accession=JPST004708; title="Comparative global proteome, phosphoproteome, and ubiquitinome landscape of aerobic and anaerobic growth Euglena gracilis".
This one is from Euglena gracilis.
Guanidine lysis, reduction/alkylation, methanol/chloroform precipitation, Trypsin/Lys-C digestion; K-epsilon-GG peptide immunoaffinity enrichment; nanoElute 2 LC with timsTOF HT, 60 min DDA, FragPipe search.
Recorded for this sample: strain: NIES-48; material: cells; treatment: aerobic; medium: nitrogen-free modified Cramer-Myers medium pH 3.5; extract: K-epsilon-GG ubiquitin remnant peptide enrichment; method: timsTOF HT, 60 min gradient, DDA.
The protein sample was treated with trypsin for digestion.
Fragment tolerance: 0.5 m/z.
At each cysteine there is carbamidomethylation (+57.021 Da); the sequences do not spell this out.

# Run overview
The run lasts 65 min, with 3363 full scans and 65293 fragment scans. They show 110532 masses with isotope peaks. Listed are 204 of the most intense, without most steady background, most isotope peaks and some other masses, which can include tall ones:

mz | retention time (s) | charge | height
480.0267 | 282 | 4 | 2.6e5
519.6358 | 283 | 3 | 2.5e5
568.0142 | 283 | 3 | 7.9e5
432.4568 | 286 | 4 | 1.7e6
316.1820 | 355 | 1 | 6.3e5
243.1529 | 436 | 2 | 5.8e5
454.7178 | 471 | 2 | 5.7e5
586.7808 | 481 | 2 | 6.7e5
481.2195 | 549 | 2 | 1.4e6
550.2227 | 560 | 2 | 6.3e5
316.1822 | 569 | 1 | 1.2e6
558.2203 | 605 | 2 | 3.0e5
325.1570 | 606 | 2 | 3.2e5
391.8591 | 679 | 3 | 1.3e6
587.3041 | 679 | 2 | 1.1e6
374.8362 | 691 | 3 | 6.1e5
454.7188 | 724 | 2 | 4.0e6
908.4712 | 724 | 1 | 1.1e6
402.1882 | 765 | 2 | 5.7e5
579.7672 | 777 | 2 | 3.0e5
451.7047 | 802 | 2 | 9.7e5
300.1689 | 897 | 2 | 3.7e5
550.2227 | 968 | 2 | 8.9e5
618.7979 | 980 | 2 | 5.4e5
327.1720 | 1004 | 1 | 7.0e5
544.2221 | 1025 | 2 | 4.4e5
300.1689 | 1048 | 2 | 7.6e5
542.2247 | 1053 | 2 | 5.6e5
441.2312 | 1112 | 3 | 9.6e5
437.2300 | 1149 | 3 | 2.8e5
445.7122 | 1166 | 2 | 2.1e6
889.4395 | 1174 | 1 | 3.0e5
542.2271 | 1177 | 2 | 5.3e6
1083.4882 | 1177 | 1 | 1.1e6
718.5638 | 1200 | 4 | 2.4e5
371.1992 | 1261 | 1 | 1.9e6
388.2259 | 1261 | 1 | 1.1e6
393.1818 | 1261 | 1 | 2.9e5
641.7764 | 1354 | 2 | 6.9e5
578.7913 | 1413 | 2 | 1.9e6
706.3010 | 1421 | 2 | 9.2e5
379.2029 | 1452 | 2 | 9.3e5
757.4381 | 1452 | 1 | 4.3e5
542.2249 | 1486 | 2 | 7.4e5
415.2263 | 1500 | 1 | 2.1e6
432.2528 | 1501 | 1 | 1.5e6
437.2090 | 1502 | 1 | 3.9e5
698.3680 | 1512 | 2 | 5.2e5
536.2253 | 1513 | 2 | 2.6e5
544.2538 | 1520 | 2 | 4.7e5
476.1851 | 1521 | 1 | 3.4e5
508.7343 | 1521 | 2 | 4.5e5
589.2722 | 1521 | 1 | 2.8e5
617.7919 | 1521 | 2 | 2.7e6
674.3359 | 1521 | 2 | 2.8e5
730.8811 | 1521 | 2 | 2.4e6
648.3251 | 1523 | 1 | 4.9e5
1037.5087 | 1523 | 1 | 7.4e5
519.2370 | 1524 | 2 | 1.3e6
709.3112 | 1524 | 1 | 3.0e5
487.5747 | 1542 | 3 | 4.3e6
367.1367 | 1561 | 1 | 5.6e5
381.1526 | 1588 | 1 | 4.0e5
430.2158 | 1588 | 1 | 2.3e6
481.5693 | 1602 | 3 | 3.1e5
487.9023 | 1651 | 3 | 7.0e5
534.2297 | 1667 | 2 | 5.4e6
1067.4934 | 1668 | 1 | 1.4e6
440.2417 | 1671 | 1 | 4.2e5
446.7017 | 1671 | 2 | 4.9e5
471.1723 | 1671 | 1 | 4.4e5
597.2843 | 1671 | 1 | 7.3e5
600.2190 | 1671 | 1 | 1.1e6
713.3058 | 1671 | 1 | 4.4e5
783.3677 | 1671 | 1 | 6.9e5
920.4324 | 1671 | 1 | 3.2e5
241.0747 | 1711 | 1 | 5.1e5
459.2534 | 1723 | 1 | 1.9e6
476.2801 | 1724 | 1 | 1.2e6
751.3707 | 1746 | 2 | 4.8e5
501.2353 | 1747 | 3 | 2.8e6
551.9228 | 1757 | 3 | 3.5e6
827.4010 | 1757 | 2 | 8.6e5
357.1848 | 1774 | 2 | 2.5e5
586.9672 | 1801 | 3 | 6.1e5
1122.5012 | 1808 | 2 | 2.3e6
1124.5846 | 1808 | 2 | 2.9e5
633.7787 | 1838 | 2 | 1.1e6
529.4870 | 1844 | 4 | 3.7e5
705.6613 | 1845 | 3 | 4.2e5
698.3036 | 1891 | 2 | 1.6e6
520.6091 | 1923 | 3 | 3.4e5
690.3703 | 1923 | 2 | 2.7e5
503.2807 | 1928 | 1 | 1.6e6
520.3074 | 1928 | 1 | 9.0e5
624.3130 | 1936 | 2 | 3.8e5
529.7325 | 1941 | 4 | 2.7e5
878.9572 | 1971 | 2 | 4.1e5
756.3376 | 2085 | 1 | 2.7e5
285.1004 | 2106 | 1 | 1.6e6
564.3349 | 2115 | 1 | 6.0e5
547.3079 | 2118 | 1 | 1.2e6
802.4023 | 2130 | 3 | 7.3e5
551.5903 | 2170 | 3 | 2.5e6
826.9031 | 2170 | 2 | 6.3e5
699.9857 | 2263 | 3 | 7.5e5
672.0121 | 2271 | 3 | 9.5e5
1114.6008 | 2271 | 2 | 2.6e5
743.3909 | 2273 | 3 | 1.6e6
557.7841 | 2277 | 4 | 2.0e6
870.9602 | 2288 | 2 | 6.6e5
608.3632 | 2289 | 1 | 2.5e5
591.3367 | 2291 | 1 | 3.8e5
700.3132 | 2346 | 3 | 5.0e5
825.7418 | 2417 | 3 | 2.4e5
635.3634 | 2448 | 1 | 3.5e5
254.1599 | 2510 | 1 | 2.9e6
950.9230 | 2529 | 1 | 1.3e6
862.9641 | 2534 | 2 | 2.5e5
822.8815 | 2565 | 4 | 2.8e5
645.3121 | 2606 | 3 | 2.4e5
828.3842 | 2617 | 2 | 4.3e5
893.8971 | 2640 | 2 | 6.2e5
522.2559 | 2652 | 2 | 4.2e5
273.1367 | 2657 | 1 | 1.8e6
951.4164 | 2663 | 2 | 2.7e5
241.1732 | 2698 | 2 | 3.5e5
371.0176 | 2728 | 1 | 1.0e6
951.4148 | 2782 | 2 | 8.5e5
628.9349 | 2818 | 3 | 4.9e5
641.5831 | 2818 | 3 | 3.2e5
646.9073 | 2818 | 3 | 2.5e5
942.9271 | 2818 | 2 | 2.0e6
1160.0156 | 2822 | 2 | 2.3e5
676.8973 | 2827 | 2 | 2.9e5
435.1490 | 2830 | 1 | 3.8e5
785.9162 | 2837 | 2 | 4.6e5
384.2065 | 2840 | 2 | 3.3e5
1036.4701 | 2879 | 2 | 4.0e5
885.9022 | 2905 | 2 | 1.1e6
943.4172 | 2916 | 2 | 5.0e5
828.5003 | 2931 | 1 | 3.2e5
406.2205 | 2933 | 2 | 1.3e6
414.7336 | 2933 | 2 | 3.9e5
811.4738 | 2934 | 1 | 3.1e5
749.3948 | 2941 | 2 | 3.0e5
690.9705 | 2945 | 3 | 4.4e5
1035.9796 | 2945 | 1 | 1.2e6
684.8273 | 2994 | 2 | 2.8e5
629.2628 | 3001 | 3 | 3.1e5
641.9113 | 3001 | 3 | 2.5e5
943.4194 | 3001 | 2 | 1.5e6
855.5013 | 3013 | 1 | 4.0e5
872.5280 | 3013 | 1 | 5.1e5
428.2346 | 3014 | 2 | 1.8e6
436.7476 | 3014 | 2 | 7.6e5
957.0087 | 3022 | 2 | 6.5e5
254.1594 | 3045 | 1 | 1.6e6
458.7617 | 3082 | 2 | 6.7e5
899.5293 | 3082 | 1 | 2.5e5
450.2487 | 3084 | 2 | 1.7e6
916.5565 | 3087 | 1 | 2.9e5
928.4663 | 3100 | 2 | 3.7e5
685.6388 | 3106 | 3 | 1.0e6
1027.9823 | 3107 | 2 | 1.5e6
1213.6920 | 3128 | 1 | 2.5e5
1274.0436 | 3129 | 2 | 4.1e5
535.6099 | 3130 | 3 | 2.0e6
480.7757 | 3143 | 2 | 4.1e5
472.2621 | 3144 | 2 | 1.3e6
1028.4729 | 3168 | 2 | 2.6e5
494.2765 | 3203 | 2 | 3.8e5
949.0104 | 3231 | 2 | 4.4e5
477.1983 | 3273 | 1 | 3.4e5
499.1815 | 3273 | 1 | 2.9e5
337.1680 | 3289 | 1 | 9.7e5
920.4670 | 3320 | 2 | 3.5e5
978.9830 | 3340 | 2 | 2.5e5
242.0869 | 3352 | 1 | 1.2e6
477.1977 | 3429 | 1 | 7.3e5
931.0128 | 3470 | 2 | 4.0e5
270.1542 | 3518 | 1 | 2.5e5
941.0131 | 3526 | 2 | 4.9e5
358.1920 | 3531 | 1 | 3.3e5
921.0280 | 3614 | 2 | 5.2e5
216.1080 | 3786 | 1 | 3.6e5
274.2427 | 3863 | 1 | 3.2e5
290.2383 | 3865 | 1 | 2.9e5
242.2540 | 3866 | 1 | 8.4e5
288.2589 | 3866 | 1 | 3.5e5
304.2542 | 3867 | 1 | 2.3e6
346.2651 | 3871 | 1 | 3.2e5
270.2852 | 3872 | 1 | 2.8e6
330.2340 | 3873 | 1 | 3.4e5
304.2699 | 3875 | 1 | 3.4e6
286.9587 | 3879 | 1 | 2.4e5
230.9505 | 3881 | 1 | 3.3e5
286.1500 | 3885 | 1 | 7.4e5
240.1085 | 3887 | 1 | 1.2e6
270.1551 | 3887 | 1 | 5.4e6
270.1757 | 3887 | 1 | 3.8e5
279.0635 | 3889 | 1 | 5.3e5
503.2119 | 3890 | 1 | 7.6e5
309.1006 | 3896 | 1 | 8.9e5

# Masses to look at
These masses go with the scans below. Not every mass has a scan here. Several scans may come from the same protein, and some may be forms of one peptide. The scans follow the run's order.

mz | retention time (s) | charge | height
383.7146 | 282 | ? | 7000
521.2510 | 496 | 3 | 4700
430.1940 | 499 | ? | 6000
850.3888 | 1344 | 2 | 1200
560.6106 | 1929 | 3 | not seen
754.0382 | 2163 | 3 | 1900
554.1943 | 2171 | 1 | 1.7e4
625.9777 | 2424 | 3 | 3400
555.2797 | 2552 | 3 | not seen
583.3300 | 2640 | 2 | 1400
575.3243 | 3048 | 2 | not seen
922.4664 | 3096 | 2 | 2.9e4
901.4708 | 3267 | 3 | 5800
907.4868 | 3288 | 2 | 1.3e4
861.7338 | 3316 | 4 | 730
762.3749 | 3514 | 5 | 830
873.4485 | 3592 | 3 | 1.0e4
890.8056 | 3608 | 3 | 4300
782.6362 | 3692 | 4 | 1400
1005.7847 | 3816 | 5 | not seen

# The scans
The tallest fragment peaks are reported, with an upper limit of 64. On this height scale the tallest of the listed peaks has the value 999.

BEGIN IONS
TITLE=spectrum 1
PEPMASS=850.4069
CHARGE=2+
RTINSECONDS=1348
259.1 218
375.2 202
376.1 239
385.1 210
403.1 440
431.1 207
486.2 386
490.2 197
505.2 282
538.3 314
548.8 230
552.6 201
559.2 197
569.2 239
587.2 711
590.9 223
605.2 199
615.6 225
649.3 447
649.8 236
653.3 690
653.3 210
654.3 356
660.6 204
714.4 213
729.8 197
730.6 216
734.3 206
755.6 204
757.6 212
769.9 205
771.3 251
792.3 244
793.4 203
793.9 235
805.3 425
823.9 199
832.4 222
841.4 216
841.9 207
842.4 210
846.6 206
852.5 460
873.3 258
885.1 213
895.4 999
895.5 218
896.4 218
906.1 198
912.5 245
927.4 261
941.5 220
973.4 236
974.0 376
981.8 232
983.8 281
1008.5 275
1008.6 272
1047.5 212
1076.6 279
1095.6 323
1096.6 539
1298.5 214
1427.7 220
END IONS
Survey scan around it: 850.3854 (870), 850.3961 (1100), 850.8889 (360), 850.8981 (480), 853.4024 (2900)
Labelled peaks:
375.2: y3
385.1: b4-H2O
403.1: b4
486.2: b5-H2O
538.3: y4
587.2: b6-H2O
605.2: b6
649.3: y10²⁺
653.3: y5
805.3: b8
841.4: parent-H2O²⁺
895.4: y6
1008.5: y7
1047.5: b9
1095.6: y8
Peptide: SGEETTSLK(gg)DYVTR
ID confidence: 99%
From: Heat shock protein 90 (Q6WGI6, Euglena gracilis)

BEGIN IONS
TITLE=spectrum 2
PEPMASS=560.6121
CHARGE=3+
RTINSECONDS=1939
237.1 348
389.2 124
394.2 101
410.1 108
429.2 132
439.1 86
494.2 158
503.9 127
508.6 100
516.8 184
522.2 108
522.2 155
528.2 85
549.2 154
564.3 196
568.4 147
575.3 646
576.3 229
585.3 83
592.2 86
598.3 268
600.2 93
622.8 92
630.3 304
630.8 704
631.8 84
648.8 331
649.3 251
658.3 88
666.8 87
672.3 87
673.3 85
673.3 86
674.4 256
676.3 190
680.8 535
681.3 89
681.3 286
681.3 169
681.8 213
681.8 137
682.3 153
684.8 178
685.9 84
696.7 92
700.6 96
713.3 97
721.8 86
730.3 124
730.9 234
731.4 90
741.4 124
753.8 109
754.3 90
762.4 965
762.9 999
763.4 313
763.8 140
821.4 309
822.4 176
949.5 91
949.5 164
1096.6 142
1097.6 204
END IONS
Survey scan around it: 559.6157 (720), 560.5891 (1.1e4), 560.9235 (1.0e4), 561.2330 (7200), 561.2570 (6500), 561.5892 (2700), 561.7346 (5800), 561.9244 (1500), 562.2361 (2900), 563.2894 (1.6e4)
Labelled peaks:
389.2: y3
503.9: b8²⁺
549.2: y8²⁺
575.3: y4
576.3: y4 M+1
630.8: y9²⁺
674.4: y5
680.8: y10²⁺
762.9: y11²⁺
821.4: y6
822.4: y6 M+1
949.5: y7
1096.6: y8
Peptide: GVYTYM(ox)QFVWNKK
ID confidence: 99%
From: Ribosomal protein L15 (A0A7L5NT13, Euglena gracilis)

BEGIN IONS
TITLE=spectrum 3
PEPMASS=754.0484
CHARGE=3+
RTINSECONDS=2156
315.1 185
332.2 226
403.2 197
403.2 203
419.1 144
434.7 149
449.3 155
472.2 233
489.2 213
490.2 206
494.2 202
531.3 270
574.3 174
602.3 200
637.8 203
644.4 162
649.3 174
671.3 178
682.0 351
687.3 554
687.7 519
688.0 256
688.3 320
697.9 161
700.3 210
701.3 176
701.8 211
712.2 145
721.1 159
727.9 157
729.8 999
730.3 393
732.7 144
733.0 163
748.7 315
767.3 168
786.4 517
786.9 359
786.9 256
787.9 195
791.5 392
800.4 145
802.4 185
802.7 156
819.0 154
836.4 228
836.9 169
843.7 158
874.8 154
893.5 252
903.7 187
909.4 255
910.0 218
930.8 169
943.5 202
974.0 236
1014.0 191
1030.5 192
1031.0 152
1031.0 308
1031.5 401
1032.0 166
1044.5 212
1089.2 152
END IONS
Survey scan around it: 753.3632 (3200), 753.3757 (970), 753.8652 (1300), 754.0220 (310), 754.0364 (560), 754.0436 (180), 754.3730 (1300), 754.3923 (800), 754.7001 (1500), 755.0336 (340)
Labelled peaks:
315.1: b3
332.2: y3
403.2: y4
494.2: b10²⁺
531.3: y5
644.4: y6
671.3: b6-H2O
687.3: y19³⁺
729.8: y14²⁺
786.4: y15²⁺
791.5: y7
802.4: b7
909.4: y17²⁺
1031.0: y19²⁺
Peptide: TVNQM(ox)VIGGAM(ox)AYTFLKAQGK
ID confidence: 99%
From: Phosphoglycerate kinase (PGKS, Q66PT2, Euglena gracilis)

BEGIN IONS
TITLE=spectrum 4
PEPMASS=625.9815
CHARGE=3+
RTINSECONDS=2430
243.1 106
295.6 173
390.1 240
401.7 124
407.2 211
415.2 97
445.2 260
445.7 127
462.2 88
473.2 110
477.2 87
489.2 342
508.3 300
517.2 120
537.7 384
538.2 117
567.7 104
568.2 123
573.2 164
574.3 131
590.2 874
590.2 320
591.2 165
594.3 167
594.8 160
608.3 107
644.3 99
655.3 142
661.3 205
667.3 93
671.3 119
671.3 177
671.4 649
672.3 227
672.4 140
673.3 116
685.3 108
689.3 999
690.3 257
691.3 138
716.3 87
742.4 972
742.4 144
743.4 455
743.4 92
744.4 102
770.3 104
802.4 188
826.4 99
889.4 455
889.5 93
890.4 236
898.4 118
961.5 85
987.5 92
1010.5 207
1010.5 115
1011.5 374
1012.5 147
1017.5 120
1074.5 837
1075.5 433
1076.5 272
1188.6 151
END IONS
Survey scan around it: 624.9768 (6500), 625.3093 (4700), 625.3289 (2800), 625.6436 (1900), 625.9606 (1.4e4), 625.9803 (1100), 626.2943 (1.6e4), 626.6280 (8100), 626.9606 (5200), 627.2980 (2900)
Relative to scan 3, the neutral mass is about 384.20 Da lighter. The peaks in common include that scan's b7. Shifted by that mass, divided by the ion's charge: scan 3's y7 to 407.2 (y3 here), y14²⁺ to 537.7 (y10²⁺ here).
Labelled peaks:
407.2: y3
415.2: a4
445.2: y7²⁺
508.3: y4
537.7: y10²⁺
568.2: b11²⁺
573.2: b5-NH3
590.2: b5
594.3: y11²⁺ or b12-H2O²⁺
644.3: y12²⁺
661.3: a6
671.4: y5
689.3: b6
690.3: b6 M+1
742.4: y6
802.4: b7
889.4: y7
898.4: b9-H2O
987.5: b10
1017.5: y9
1074.5: y10
1075.5: y10 M+1
Peptide: TVNQM(ox)VIGGAM(ox)AYTFLK
ID confidence: 99%
From: Phosphoglycerate kinase (PGKS, Q66PT2, Euglena gracilis)

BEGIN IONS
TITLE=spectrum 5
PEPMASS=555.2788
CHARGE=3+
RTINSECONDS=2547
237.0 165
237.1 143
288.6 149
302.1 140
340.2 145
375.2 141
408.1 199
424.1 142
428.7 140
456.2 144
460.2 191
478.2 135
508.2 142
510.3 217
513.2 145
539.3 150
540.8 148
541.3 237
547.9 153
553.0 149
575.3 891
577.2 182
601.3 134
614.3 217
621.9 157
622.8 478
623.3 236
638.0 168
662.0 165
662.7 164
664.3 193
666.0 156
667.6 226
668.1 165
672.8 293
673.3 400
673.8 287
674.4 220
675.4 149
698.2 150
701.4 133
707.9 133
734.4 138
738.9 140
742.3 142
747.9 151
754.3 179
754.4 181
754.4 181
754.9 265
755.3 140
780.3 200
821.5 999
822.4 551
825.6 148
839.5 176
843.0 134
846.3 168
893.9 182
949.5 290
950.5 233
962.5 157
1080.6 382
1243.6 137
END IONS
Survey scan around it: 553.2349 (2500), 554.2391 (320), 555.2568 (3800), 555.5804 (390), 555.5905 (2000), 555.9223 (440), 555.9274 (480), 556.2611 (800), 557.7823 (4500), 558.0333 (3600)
Against scan 2, this peptide measures about 16.00 Da lighter. The peaks in common include scan 2's y4, y5, y6 and y7. Moved by the same mass, divided by the ion's charge: that scan's y8 to 1080.6, y8²⁺ to 541.3, y9²⁺ to 622.8, y11²⁺ to 754.9.
Labelled peaks:
302.1: b3-H2O
541.3: y8²⁺
575.3: y4
622.8: y9²⁺
673.3: y10²⁺
674.4: y5
754.9: y11²⁺
821.5: y6
822.4: y6 M+1
949.5: y7
1080.6: y8
1243.6: y9
Peptide: GVYTYMQFVWNKK
ID confidence: 99%
From: Ribosomal protein L15 (A0A7L5NT13, Euglena gracilis)

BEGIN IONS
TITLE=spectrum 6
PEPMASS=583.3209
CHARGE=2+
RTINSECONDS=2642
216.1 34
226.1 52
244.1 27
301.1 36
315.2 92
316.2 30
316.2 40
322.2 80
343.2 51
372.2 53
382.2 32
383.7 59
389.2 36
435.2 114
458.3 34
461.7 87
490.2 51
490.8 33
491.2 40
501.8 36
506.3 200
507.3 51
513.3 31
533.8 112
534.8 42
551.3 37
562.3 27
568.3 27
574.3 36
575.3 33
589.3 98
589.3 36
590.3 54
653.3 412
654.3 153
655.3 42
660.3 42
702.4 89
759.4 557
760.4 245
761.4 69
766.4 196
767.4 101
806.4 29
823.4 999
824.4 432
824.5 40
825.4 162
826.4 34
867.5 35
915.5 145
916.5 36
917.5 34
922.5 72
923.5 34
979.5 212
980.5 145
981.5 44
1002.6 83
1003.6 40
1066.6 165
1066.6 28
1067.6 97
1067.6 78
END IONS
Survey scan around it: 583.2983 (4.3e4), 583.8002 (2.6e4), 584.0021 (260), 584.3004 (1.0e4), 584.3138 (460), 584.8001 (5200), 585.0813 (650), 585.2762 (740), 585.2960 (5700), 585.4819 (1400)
Labelled peaks:
216.1: a3
226.1: b3-H2O
244.1: b3
315.2: a4
322.2: y2
343.2: b4
372.2: a5
382.2: b5-H2O
383.7: y6²⁺
435.2: y3
461.7: y8²⁺
490.2: y9²⁺
506.3: y4
507.3: y4 M+1
513.3: b6
533.8: y10²⁺
574.3: parent-H2O²⁺
653.3: y5
654.3: y5 M+1
660.3: b7
766.4: y6
767.4: y6 M+1
806.4: y7-NH3
823.4: y7
824.4: y7 M+1
922.5: y8
923.5: y8 M+1
979.5: y9
980.5: y9 M+1
1066.6: y10
Peptide: VSGVGLM(ox)ALFR
ID confidence: 99%
From: 40S small subunit ribosomal protein uS12 (A0A7L5NU56, Euglena gracilis)

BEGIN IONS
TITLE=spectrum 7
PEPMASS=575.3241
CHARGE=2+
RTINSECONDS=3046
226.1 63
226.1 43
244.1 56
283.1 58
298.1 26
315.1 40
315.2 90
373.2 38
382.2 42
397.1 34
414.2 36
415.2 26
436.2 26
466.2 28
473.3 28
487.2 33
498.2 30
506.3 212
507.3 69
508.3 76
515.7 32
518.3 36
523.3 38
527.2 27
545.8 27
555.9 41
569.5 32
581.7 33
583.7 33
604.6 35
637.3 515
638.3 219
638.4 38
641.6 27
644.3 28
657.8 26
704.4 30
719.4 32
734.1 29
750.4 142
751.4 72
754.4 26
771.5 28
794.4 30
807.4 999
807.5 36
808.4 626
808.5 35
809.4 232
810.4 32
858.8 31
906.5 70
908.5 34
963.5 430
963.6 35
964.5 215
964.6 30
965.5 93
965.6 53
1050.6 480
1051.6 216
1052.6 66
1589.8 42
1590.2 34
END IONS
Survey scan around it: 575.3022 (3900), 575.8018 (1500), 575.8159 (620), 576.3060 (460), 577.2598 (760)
Compared with scan 6, this peptide measures about 15.99 Da lighter. Shared peaks include that scan's b3 and y4. Shifted by that mass: scan 6's b7 to 644.3, y5 to 637.3, y6 to 750.4, y7 to 807.4, y8 to 906.5.
Labelled peaks:
226.1: b3-H2O
244.1: b3
315.2: a4
382.2: b5-H2O
506.3: y4
507.3: y4 M+1
637.3: y5
638.3: y5 M+1
644.3: b7
750.4: y6
751.4: y6 M+1
807.4: y7
906.5: y8
963.5: y9
1050.6: y10
1051.6: y10 M+1
Peptide: VSGVGLMALFR
ID confidence: 99%
From: 40S small subunit ribosomal protein uS12 (A0A7L5NU56, Euglena gracilis)

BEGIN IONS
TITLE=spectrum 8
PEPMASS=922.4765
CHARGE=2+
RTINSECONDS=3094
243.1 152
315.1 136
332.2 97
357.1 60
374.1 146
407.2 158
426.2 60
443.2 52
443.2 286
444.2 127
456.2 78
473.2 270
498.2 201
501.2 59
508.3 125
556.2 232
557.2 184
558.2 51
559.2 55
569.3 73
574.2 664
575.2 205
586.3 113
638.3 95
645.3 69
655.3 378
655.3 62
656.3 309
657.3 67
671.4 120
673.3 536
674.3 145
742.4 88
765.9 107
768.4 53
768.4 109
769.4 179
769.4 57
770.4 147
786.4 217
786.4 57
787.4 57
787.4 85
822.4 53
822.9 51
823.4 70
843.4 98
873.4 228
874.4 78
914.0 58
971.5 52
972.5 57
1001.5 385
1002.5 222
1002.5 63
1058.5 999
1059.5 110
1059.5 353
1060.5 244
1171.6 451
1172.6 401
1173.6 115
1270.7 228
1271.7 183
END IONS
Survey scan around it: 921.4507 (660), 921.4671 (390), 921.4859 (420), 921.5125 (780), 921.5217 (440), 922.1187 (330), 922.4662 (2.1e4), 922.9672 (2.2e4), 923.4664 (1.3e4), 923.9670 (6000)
Compared with scan 4, the neutral mass is about 31.98 Da lighter. Shared peaks include scan 4's y3, y4, y5 and y6.
Labelled peaks:
243.1: y2-NH3
315.1: b3
407.2: y3
426.2: b4-NH3
443.2: b4
473.2: y8²⁺
501.2: y9²⁺
508.3: y4
556.2: b5-H2O
574.2: b5
575.2: b5 M+1
586.3: y11²⁺
645.3: a6
655.3: b6-H2O
671.4: y5
673.3: b6
674.3: b6 M+1
742.4: y6
765.9: y14²⁺
768.4: b7-H2O
769.4: b7-NH3
786.4: b7
822.4: y15²⁺
843.4: b8
873.4: y7
874.4: y7 M+1
971.5: b10
1001.5: y9
1002.5: y9 M+1
1058.5: y10
1059.5: y10 M+1
1171.6: y11
1172.6: y11 M+1
1173.6: b12
1270.7: y12
1271.7: y12 M+1
Peptide: TVNQMVIGGAMAYTFLK
ID confidence: 99%
From: Phosphoglycerate kinase (PGKS, Q66PT2, Euglena gracilis)

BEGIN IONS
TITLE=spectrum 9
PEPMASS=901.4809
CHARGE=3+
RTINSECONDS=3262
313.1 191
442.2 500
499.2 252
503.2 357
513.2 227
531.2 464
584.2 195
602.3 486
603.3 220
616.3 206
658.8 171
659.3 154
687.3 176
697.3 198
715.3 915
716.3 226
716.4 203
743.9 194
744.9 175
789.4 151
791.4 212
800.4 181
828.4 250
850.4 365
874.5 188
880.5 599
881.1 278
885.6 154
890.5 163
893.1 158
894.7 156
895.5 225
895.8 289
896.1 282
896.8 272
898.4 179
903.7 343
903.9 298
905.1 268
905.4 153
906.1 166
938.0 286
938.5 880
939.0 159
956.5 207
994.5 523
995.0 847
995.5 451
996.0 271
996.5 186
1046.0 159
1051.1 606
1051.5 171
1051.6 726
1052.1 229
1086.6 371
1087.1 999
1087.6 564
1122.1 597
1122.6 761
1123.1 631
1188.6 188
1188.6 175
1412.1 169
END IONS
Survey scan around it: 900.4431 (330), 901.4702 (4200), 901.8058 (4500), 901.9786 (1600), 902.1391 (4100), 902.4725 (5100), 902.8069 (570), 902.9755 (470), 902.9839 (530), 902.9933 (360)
Labelled peaks:
313.1: b4-H2O
442.2: b5-H2O
513.2: b6-H2O
531.2: b6
584.2: b7-H2O
602.3: b7
603.3: b7 M+1
616.3: y6-H2O
658.8: y11²⁺
687.3: a8
697.3: b8-H2O
715.3: b8 or y12²⁺
743.9: y13²⁺
800.4: y14²⁺ or a9
828.4: b9
874.5: y15²⁺
880.5: b17²⁺
895.8: parent-H2O³⁺
938.0: y16²⁺
956.5: b10
995.0: y17²⁺
1051.6: y18²⁺
1087.1: y19²⁺
1122.1: y20²⁺
1188.6: y10
Peptide: VGSSEAALLQM(ox)LGIKPFFYGM(ox)AIVK
ID confidence: 90%
From: 60S large subunit ribosomal protein uL10 (A0A7L5NT17, Euglena gracilis)

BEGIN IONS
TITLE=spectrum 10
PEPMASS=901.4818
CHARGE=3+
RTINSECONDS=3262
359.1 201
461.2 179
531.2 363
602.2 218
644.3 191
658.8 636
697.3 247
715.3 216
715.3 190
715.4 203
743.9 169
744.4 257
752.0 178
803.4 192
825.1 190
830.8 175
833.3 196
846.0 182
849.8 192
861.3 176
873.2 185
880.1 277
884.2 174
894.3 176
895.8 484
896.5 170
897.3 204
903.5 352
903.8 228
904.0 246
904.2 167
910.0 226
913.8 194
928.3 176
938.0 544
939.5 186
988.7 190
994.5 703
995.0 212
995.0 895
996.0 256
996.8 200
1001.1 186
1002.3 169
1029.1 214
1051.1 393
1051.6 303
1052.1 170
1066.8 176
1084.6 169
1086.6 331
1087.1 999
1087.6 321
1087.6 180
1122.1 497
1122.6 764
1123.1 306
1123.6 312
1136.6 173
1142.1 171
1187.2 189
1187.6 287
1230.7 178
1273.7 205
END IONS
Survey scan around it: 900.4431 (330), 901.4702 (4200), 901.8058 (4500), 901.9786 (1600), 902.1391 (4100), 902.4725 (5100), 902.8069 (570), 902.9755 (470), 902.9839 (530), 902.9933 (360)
Same precursor as scan 9 and at about the same time. Shared peaks include that scan's b6, b7, b17²⁺, y11²⁺, y16²⁺, y17²⁺, y18²⁺ and y19²⁺.
Labelled peaks:
359.1: y3
531.2: b6
602.2: b7
658.8: y11²⁺
697.3: b8-H2O
715.3: b8 or y12²⁺
744.4: y13²⁺
849.8: y23³⁺
880.1: b17²⁺
895.8: parent-H2O³⁺
938.0: y16²⁺
939.5: b10-NH3
995.0: y17²⁺
1051.1: y18²⁺
1087.1: y19²⁺
1122.6: y20²⁺
1230.7: y22²⁺
1273.7: b13 or y23²⁺
Peptide: VGSSEAALLQM(ox)LGIKPFFYGM(ox)AIVK
ID confidence: 98%
From: 60S large subunit ribosomal protein uL10 (A0A7L5NT17, Euglena gracilis)

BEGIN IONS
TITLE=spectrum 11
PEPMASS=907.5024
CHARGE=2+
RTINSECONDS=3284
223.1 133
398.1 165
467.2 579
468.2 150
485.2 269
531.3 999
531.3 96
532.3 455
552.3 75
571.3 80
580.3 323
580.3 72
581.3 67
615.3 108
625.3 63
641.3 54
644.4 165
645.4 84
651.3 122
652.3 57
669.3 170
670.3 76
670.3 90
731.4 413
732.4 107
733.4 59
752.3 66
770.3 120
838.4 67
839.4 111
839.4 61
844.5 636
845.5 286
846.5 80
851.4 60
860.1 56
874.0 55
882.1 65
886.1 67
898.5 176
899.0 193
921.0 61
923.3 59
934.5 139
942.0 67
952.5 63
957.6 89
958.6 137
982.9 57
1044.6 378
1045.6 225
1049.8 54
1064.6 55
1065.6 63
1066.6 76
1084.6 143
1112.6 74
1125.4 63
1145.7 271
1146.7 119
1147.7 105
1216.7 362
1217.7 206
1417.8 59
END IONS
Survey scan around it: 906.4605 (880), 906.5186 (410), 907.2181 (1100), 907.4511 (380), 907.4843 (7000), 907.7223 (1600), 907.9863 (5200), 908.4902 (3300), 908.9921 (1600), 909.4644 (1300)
Labelled peaks:
223.1: a2
398.1: b3
467.2: b4-H2O
468.2: b4-H2O M+1
485.2: b4
531.3: y5
580.3: b5-H2O
641.3: a6
644.4: y6
645.4: y6 M+1
651.3: b6-H2O
669.3: b6
670.3: b6 M+1
731.4: y7
732.4: y7 M+1
752.3: b7-H2O
770.3: b7
839.4: b8-H2O
844.5: y8
845.5: y8 M+1
898.5: parent-H2O²⁺
952.5: b9-H2O
957.6: y9
1044.6: y10
1045.6: y10 M+1
1065.6: b10-H2O
1066.6: b10-NH3
1145.7: y11
1146.7: y11 M+1
1216.7: y12
1217.7: y12 M+1
Peptide: SYFSIATSIISIPTSVK
ID confidence: 99%
From: Cytochrome c oxidase subunit 1 (CoI, Q34463, Euglena gracilis)

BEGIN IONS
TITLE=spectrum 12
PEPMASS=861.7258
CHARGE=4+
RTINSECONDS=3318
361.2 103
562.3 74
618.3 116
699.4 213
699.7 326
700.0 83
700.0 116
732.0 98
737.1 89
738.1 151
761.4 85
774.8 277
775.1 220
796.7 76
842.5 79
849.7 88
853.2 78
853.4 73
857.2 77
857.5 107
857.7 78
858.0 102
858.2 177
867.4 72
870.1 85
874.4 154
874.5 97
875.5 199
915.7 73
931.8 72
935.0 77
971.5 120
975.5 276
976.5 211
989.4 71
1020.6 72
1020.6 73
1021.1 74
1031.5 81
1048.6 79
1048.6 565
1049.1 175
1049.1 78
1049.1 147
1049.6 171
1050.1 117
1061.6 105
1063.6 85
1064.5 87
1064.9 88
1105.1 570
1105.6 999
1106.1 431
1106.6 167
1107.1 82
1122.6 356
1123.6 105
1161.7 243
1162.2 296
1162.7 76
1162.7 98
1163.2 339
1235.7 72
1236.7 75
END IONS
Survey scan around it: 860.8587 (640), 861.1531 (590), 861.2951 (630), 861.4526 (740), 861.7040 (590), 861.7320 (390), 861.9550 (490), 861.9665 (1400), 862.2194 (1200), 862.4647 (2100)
Labelled peaks:
361.2: y3
618.3: y11²⁺
699.7: b19³⁺
761.4: b6
775.1: b21³⁺
849.7: b14²⁺
874.4: y8
975.5: y9
976.5: y9 M+1
1048.6: b19²⁺
1105.6: b20²⁺
1122.6: y10
1123.6: y10 M+1
1162.2: b21²⁺
1235.7: y11
Peptide: NELLYQRLVREGLLAGNVGLIFTNGDLNTIK
ID confidence: 90%
From: 60S large subunit ribosomal protein uL10 (A0A7L5NT17, Euglena gracilis)

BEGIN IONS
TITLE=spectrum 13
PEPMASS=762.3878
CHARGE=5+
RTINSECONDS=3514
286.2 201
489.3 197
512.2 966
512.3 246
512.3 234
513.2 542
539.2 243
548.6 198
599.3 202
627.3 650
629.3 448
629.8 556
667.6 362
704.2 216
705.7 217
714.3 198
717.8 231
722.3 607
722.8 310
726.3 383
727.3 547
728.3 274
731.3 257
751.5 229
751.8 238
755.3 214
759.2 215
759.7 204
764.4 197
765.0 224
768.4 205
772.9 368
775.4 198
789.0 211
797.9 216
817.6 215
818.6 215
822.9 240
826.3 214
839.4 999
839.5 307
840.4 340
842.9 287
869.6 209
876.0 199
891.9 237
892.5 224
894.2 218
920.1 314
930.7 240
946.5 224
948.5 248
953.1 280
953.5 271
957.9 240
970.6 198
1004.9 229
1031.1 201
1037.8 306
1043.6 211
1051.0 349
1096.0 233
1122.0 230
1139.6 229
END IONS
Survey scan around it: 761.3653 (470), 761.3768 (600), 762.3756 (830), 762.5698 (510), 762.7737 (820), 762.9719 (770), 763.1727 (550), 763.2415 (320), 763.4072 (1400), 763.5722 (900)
Labelled peaks:
512.2: y4
627.3: y5
629.8: b11²⁺
722.3: b12²⁺
726.3: y6
839.4: y7
920.1: b23³⁺
948.5: b17-H2O²⁺ or y15²⁺
957.9: b17²⁺
1096.0: b19²⁺
Peptide: HCGGLRVLNSYWVNADAIYKYFEVILVDPMHK
ID confidence: 90%
From: Ribosomal protein L15 (A0A7L5NT13, Euglena gracilis)

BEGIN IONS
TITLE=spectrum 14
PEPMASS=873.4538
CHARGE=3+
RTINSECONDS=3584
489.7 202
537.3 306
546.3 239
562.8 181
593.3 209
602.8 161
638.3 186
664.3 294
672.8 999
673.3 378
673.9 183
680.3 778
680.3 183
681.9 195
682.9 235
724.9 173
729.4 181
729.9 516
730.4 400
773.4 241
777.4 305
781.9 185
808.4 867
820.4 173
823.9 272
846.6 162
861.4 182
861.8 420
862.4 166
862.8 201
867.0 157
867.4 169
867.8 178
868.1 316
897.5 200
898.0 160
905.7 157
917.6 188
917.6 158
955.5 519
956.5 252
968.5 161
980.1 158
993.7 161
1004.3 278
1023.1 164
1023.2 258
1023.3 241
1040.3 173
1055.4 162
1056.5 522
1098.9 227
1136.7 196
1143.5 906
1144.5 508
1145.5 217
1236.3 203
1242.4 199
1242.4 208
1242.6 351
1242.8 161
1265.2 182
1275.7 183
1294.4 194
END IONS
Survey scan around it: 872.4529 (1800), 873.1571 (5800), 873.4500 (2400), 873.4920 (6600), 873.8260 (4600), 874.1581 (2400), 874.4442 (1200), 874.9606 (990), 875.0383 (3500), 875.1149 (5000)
Labelled peaks:
489.7: b9²⁺
546.3: b10²⁺
593.3: y4
602.8: b11²⁺
638.3: b12²⁺
664.3: b5
680.3: y5
681.9: b13²⁺
729.4: b14-H2O²⁺
777.4: b6
781.9: b15²⁺
808.4: y6
867.8: parent-H2O³⁺
955.5: y7
956.5: y7 M+1
1056.5: y8
1143.5: y9
1144.5: y9 M+1
1275.7: b12
Peptide: KYSVWIGGSILASLSTFQSM(ox)WIK
ID confidence: 98%
From: Actin (O65204, Euglena gracilis)

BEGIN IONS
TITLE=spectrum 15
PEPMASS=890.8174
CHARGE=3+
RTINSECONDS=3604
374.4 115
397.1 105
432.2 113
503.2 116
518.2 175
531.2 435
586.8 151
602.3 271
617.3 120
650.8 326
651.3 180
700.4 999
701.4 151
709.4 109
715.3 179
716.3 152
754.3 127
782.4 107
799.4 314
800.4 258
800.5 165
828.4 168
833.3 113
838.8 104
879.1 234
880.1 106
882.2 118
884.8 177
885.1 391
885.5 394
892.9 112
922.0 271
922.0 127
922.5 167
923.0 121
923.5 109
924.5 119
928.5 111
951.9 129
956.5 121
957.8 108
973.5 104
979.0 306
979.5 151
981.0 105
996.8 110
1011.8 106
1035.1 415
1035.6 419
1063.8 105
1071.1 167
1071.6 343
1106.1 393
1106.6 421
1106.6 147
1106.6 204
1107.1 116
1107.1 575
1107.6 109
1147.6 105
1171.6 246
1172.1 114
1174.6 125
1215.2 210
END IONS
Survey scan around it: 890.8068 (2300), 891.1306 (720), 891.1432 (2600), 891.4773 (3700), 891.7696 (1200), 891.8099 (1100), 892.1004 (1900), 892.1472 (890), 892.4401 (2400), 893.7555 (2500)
Against scan 9, this peptide measures about 31.99 Da lighter. Recurring here: scan 9's b6, b7, b9 and b10. Shifted by that mass, divided by the ion's charge: scan 9's y16²⁺ to 922.0, y17²⁺ to 979.0, y18²⁺ to 1035.6, y20²⁺ to 1106.6.
Labelled peaks:
531.2: b6
602.3: b7
650.8: y11²⁺
715.3: b8
828.4: b9
885.1: parent-H2O³⁺
922.0: y16²⁺
928.5: y8
956.5: b10
979.0: y17²⁺
1035.6: y18²⁺
1106.6: y20²⁺
Peptide: VGSSEAALLQMLGIKPFFYGMAIVK
ID confidence: 90%
From: 60S large subunit ribosomal protein uL10 (A0A7L5NT17, Euglena gracilis)

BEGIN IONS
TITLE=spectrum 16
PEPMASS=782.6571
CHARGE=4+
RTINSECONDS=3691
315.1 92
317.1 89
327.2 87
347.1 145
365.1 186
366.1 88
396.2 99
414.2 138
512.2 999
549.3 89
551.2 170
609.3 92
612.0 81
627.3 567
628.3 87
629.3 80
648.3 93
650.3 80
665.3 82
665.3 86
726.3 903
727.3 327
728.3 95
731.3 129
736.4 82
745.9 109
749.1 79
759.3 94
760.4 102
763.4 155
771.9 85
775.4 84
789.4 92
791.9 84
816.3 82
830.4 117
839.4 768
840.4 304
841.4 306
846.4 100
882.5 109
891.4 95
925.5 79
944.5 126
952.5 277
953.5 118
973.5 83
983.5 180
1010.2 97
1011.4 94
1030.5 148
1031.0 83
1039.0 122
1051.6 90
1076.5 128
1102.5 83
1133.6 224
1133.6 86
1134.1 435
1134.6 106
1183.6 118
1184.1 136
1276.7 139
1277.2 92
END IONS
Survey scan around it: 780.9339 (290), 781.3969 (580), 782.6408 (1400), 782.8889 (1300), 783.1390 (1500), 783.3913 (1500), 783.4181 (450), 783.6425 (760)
Against scan 13, the neutral mass is about 680.30 Da lighter. Recurring here: scan 13's y4, y5, y6 and y7.
Labelled peaks:
327.2: b3
396.2: b4-H2O
414.2: b4
512.2: y4
549.3: a5
609.3: y5-H2O
627.3: y5
628.3: y5 M+1
726.3: y6
727.3: y6 M+1
745.9: y12²⁺
763.4: b6
789.4: y20³⁺
839.4: y7
840.4: y7 M+1
891.4: y14²⁺
952.5: y8
953.5: y8 M+1
983.5: y16²⁺
1039.0: b17²⁺
1051.6: y9
1076.5: y18²⁺
1134.1: y19²⁺
Peptide: VLNSYWVNADAIYKYFEVILVDPMHK
ID confidence: 99%
From: Ribosomal protein L15 (A0A7L5NT13, Euglena gracilis)

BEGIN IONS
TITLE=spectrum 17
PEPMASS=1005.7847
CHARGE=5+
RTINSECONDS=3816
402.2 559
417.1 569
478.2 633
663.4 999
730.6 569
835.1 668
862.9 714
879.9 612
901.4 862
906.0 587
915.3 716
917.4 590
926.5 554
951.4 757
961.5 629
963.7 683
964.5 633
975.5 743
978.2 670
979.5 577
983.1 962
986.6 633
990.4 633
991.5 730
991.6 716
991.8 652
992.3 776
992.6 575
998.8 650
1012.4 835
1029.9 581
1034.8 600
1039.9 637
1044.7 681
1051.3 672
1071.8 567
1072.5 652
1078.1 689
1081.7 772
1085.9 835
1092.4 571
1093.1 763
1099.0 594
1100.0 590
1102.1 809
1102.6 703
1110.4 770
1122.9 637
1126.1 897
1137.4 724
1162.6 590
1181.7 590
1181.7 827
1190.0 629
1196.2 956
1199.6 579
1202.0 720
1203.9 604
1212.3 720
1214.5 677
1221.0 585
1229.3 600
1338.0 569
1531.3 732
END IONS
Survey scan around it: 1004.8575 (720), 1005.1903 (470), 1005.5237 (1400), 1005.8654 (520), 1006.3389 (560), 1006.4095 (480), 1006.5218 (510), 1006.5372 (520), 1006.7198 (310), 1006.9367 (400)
Labelled peaks: -
Peptide: not identified

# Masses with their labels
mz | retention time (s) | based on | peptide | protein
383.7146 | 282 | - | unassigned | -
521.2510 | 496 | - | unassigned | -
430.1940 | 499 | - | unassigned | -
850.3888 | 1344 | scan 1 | SGEETTSLK(gg)DYVTR | Heat shock protein 90 (Q6WGI6)
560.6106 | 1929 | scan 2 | GVYTYM(ox)QFVWNKK | Ribosomal protein L15 (A0A7L5NT13)
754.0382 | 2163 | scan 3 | TVNQM(ox)VIGGAM(ox)AYTFLKAQGK | PGKS
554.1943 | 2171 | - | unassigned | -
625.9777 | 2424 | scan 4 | TVNQM(ox)VIGGAM(ox)AYTFLK | PGKS
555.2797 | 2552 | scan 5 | GVYTYMQFVWNKK | Ribosomal protein L15 (A0A7L5NT13)
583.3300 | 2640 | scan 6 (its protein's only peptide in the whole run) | VSGVGLM(ox)ALFR | 40S small subunit ribosomal protein uS12 (A0A7L5NU56) (rests on one peptide)
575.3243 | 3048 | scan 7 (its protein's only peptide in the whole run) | VSGVGLMALFR | 40S small subunit ribosomal protein uS12 (A0A7L5NU56) (rests on one peptide)
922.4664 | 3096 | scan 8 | TVNQMVIGGAMAYTFLK | PGKS
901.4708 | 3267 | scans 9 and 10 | VGSSEAALLQM(ox)LGIKPFFYGM(ox)AIVK | 60S large subunit ribosomal protein uL10 (A0A7L5NT17)
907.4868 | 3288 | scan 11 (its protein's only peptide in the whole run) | SYFSIATSIISIPTSVK | CoI (rests on one peptide)
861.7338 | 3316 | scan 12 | NELLYQRLVREGLLAGNVGLIFTNGDLNTIK | 60S large subunit ribosomal protein uL10 (A0A7L5NT17)
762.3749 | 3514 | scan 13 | HCGGLRVLNSYWVNADAIYKYFEVILVDPMHK | Ribosomal protein L15 (A0A7L5NT13)
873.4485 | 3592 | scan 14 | KYSVWIGGSILASLSTFQSM(ox)WIK | Actin (O65204)
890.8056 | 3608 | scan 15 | VGSSEAALLQMLGIKPFFYGMAIVK | 60S large subunit ribosomal protein uL10 (A0A7L5NT17)
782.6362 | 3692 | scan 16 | VLNSYWVNADAIYKYFEVILVDPMHK | Ribosomal protein L15 (A0A7L5NT13)
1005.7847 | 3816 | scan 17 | unassigned | -

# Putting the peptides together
- Scans 2, 5, 13 and 16: 3 peptides of Ribosomal protein L15 (A0A7L5NT13, Euglena gracilis). These scans cover residues 2-14 and 109-140 of its 204 residues.
- Scans 3, 4 and 8: 2 peptides of Phosphoglycerate kinase (PGKS, Q66PT2, Euglena gracilis). These scans cover residues 221-241 of its 414 residues.
- Scans 9, 10, 12 and 15: 2 peptides of 60S large subunit ribosomal protein uL10 (A0A7L5NT17, Euglena gracilis). These scans cover residues 97-127 and 195-219 of its 348 residues.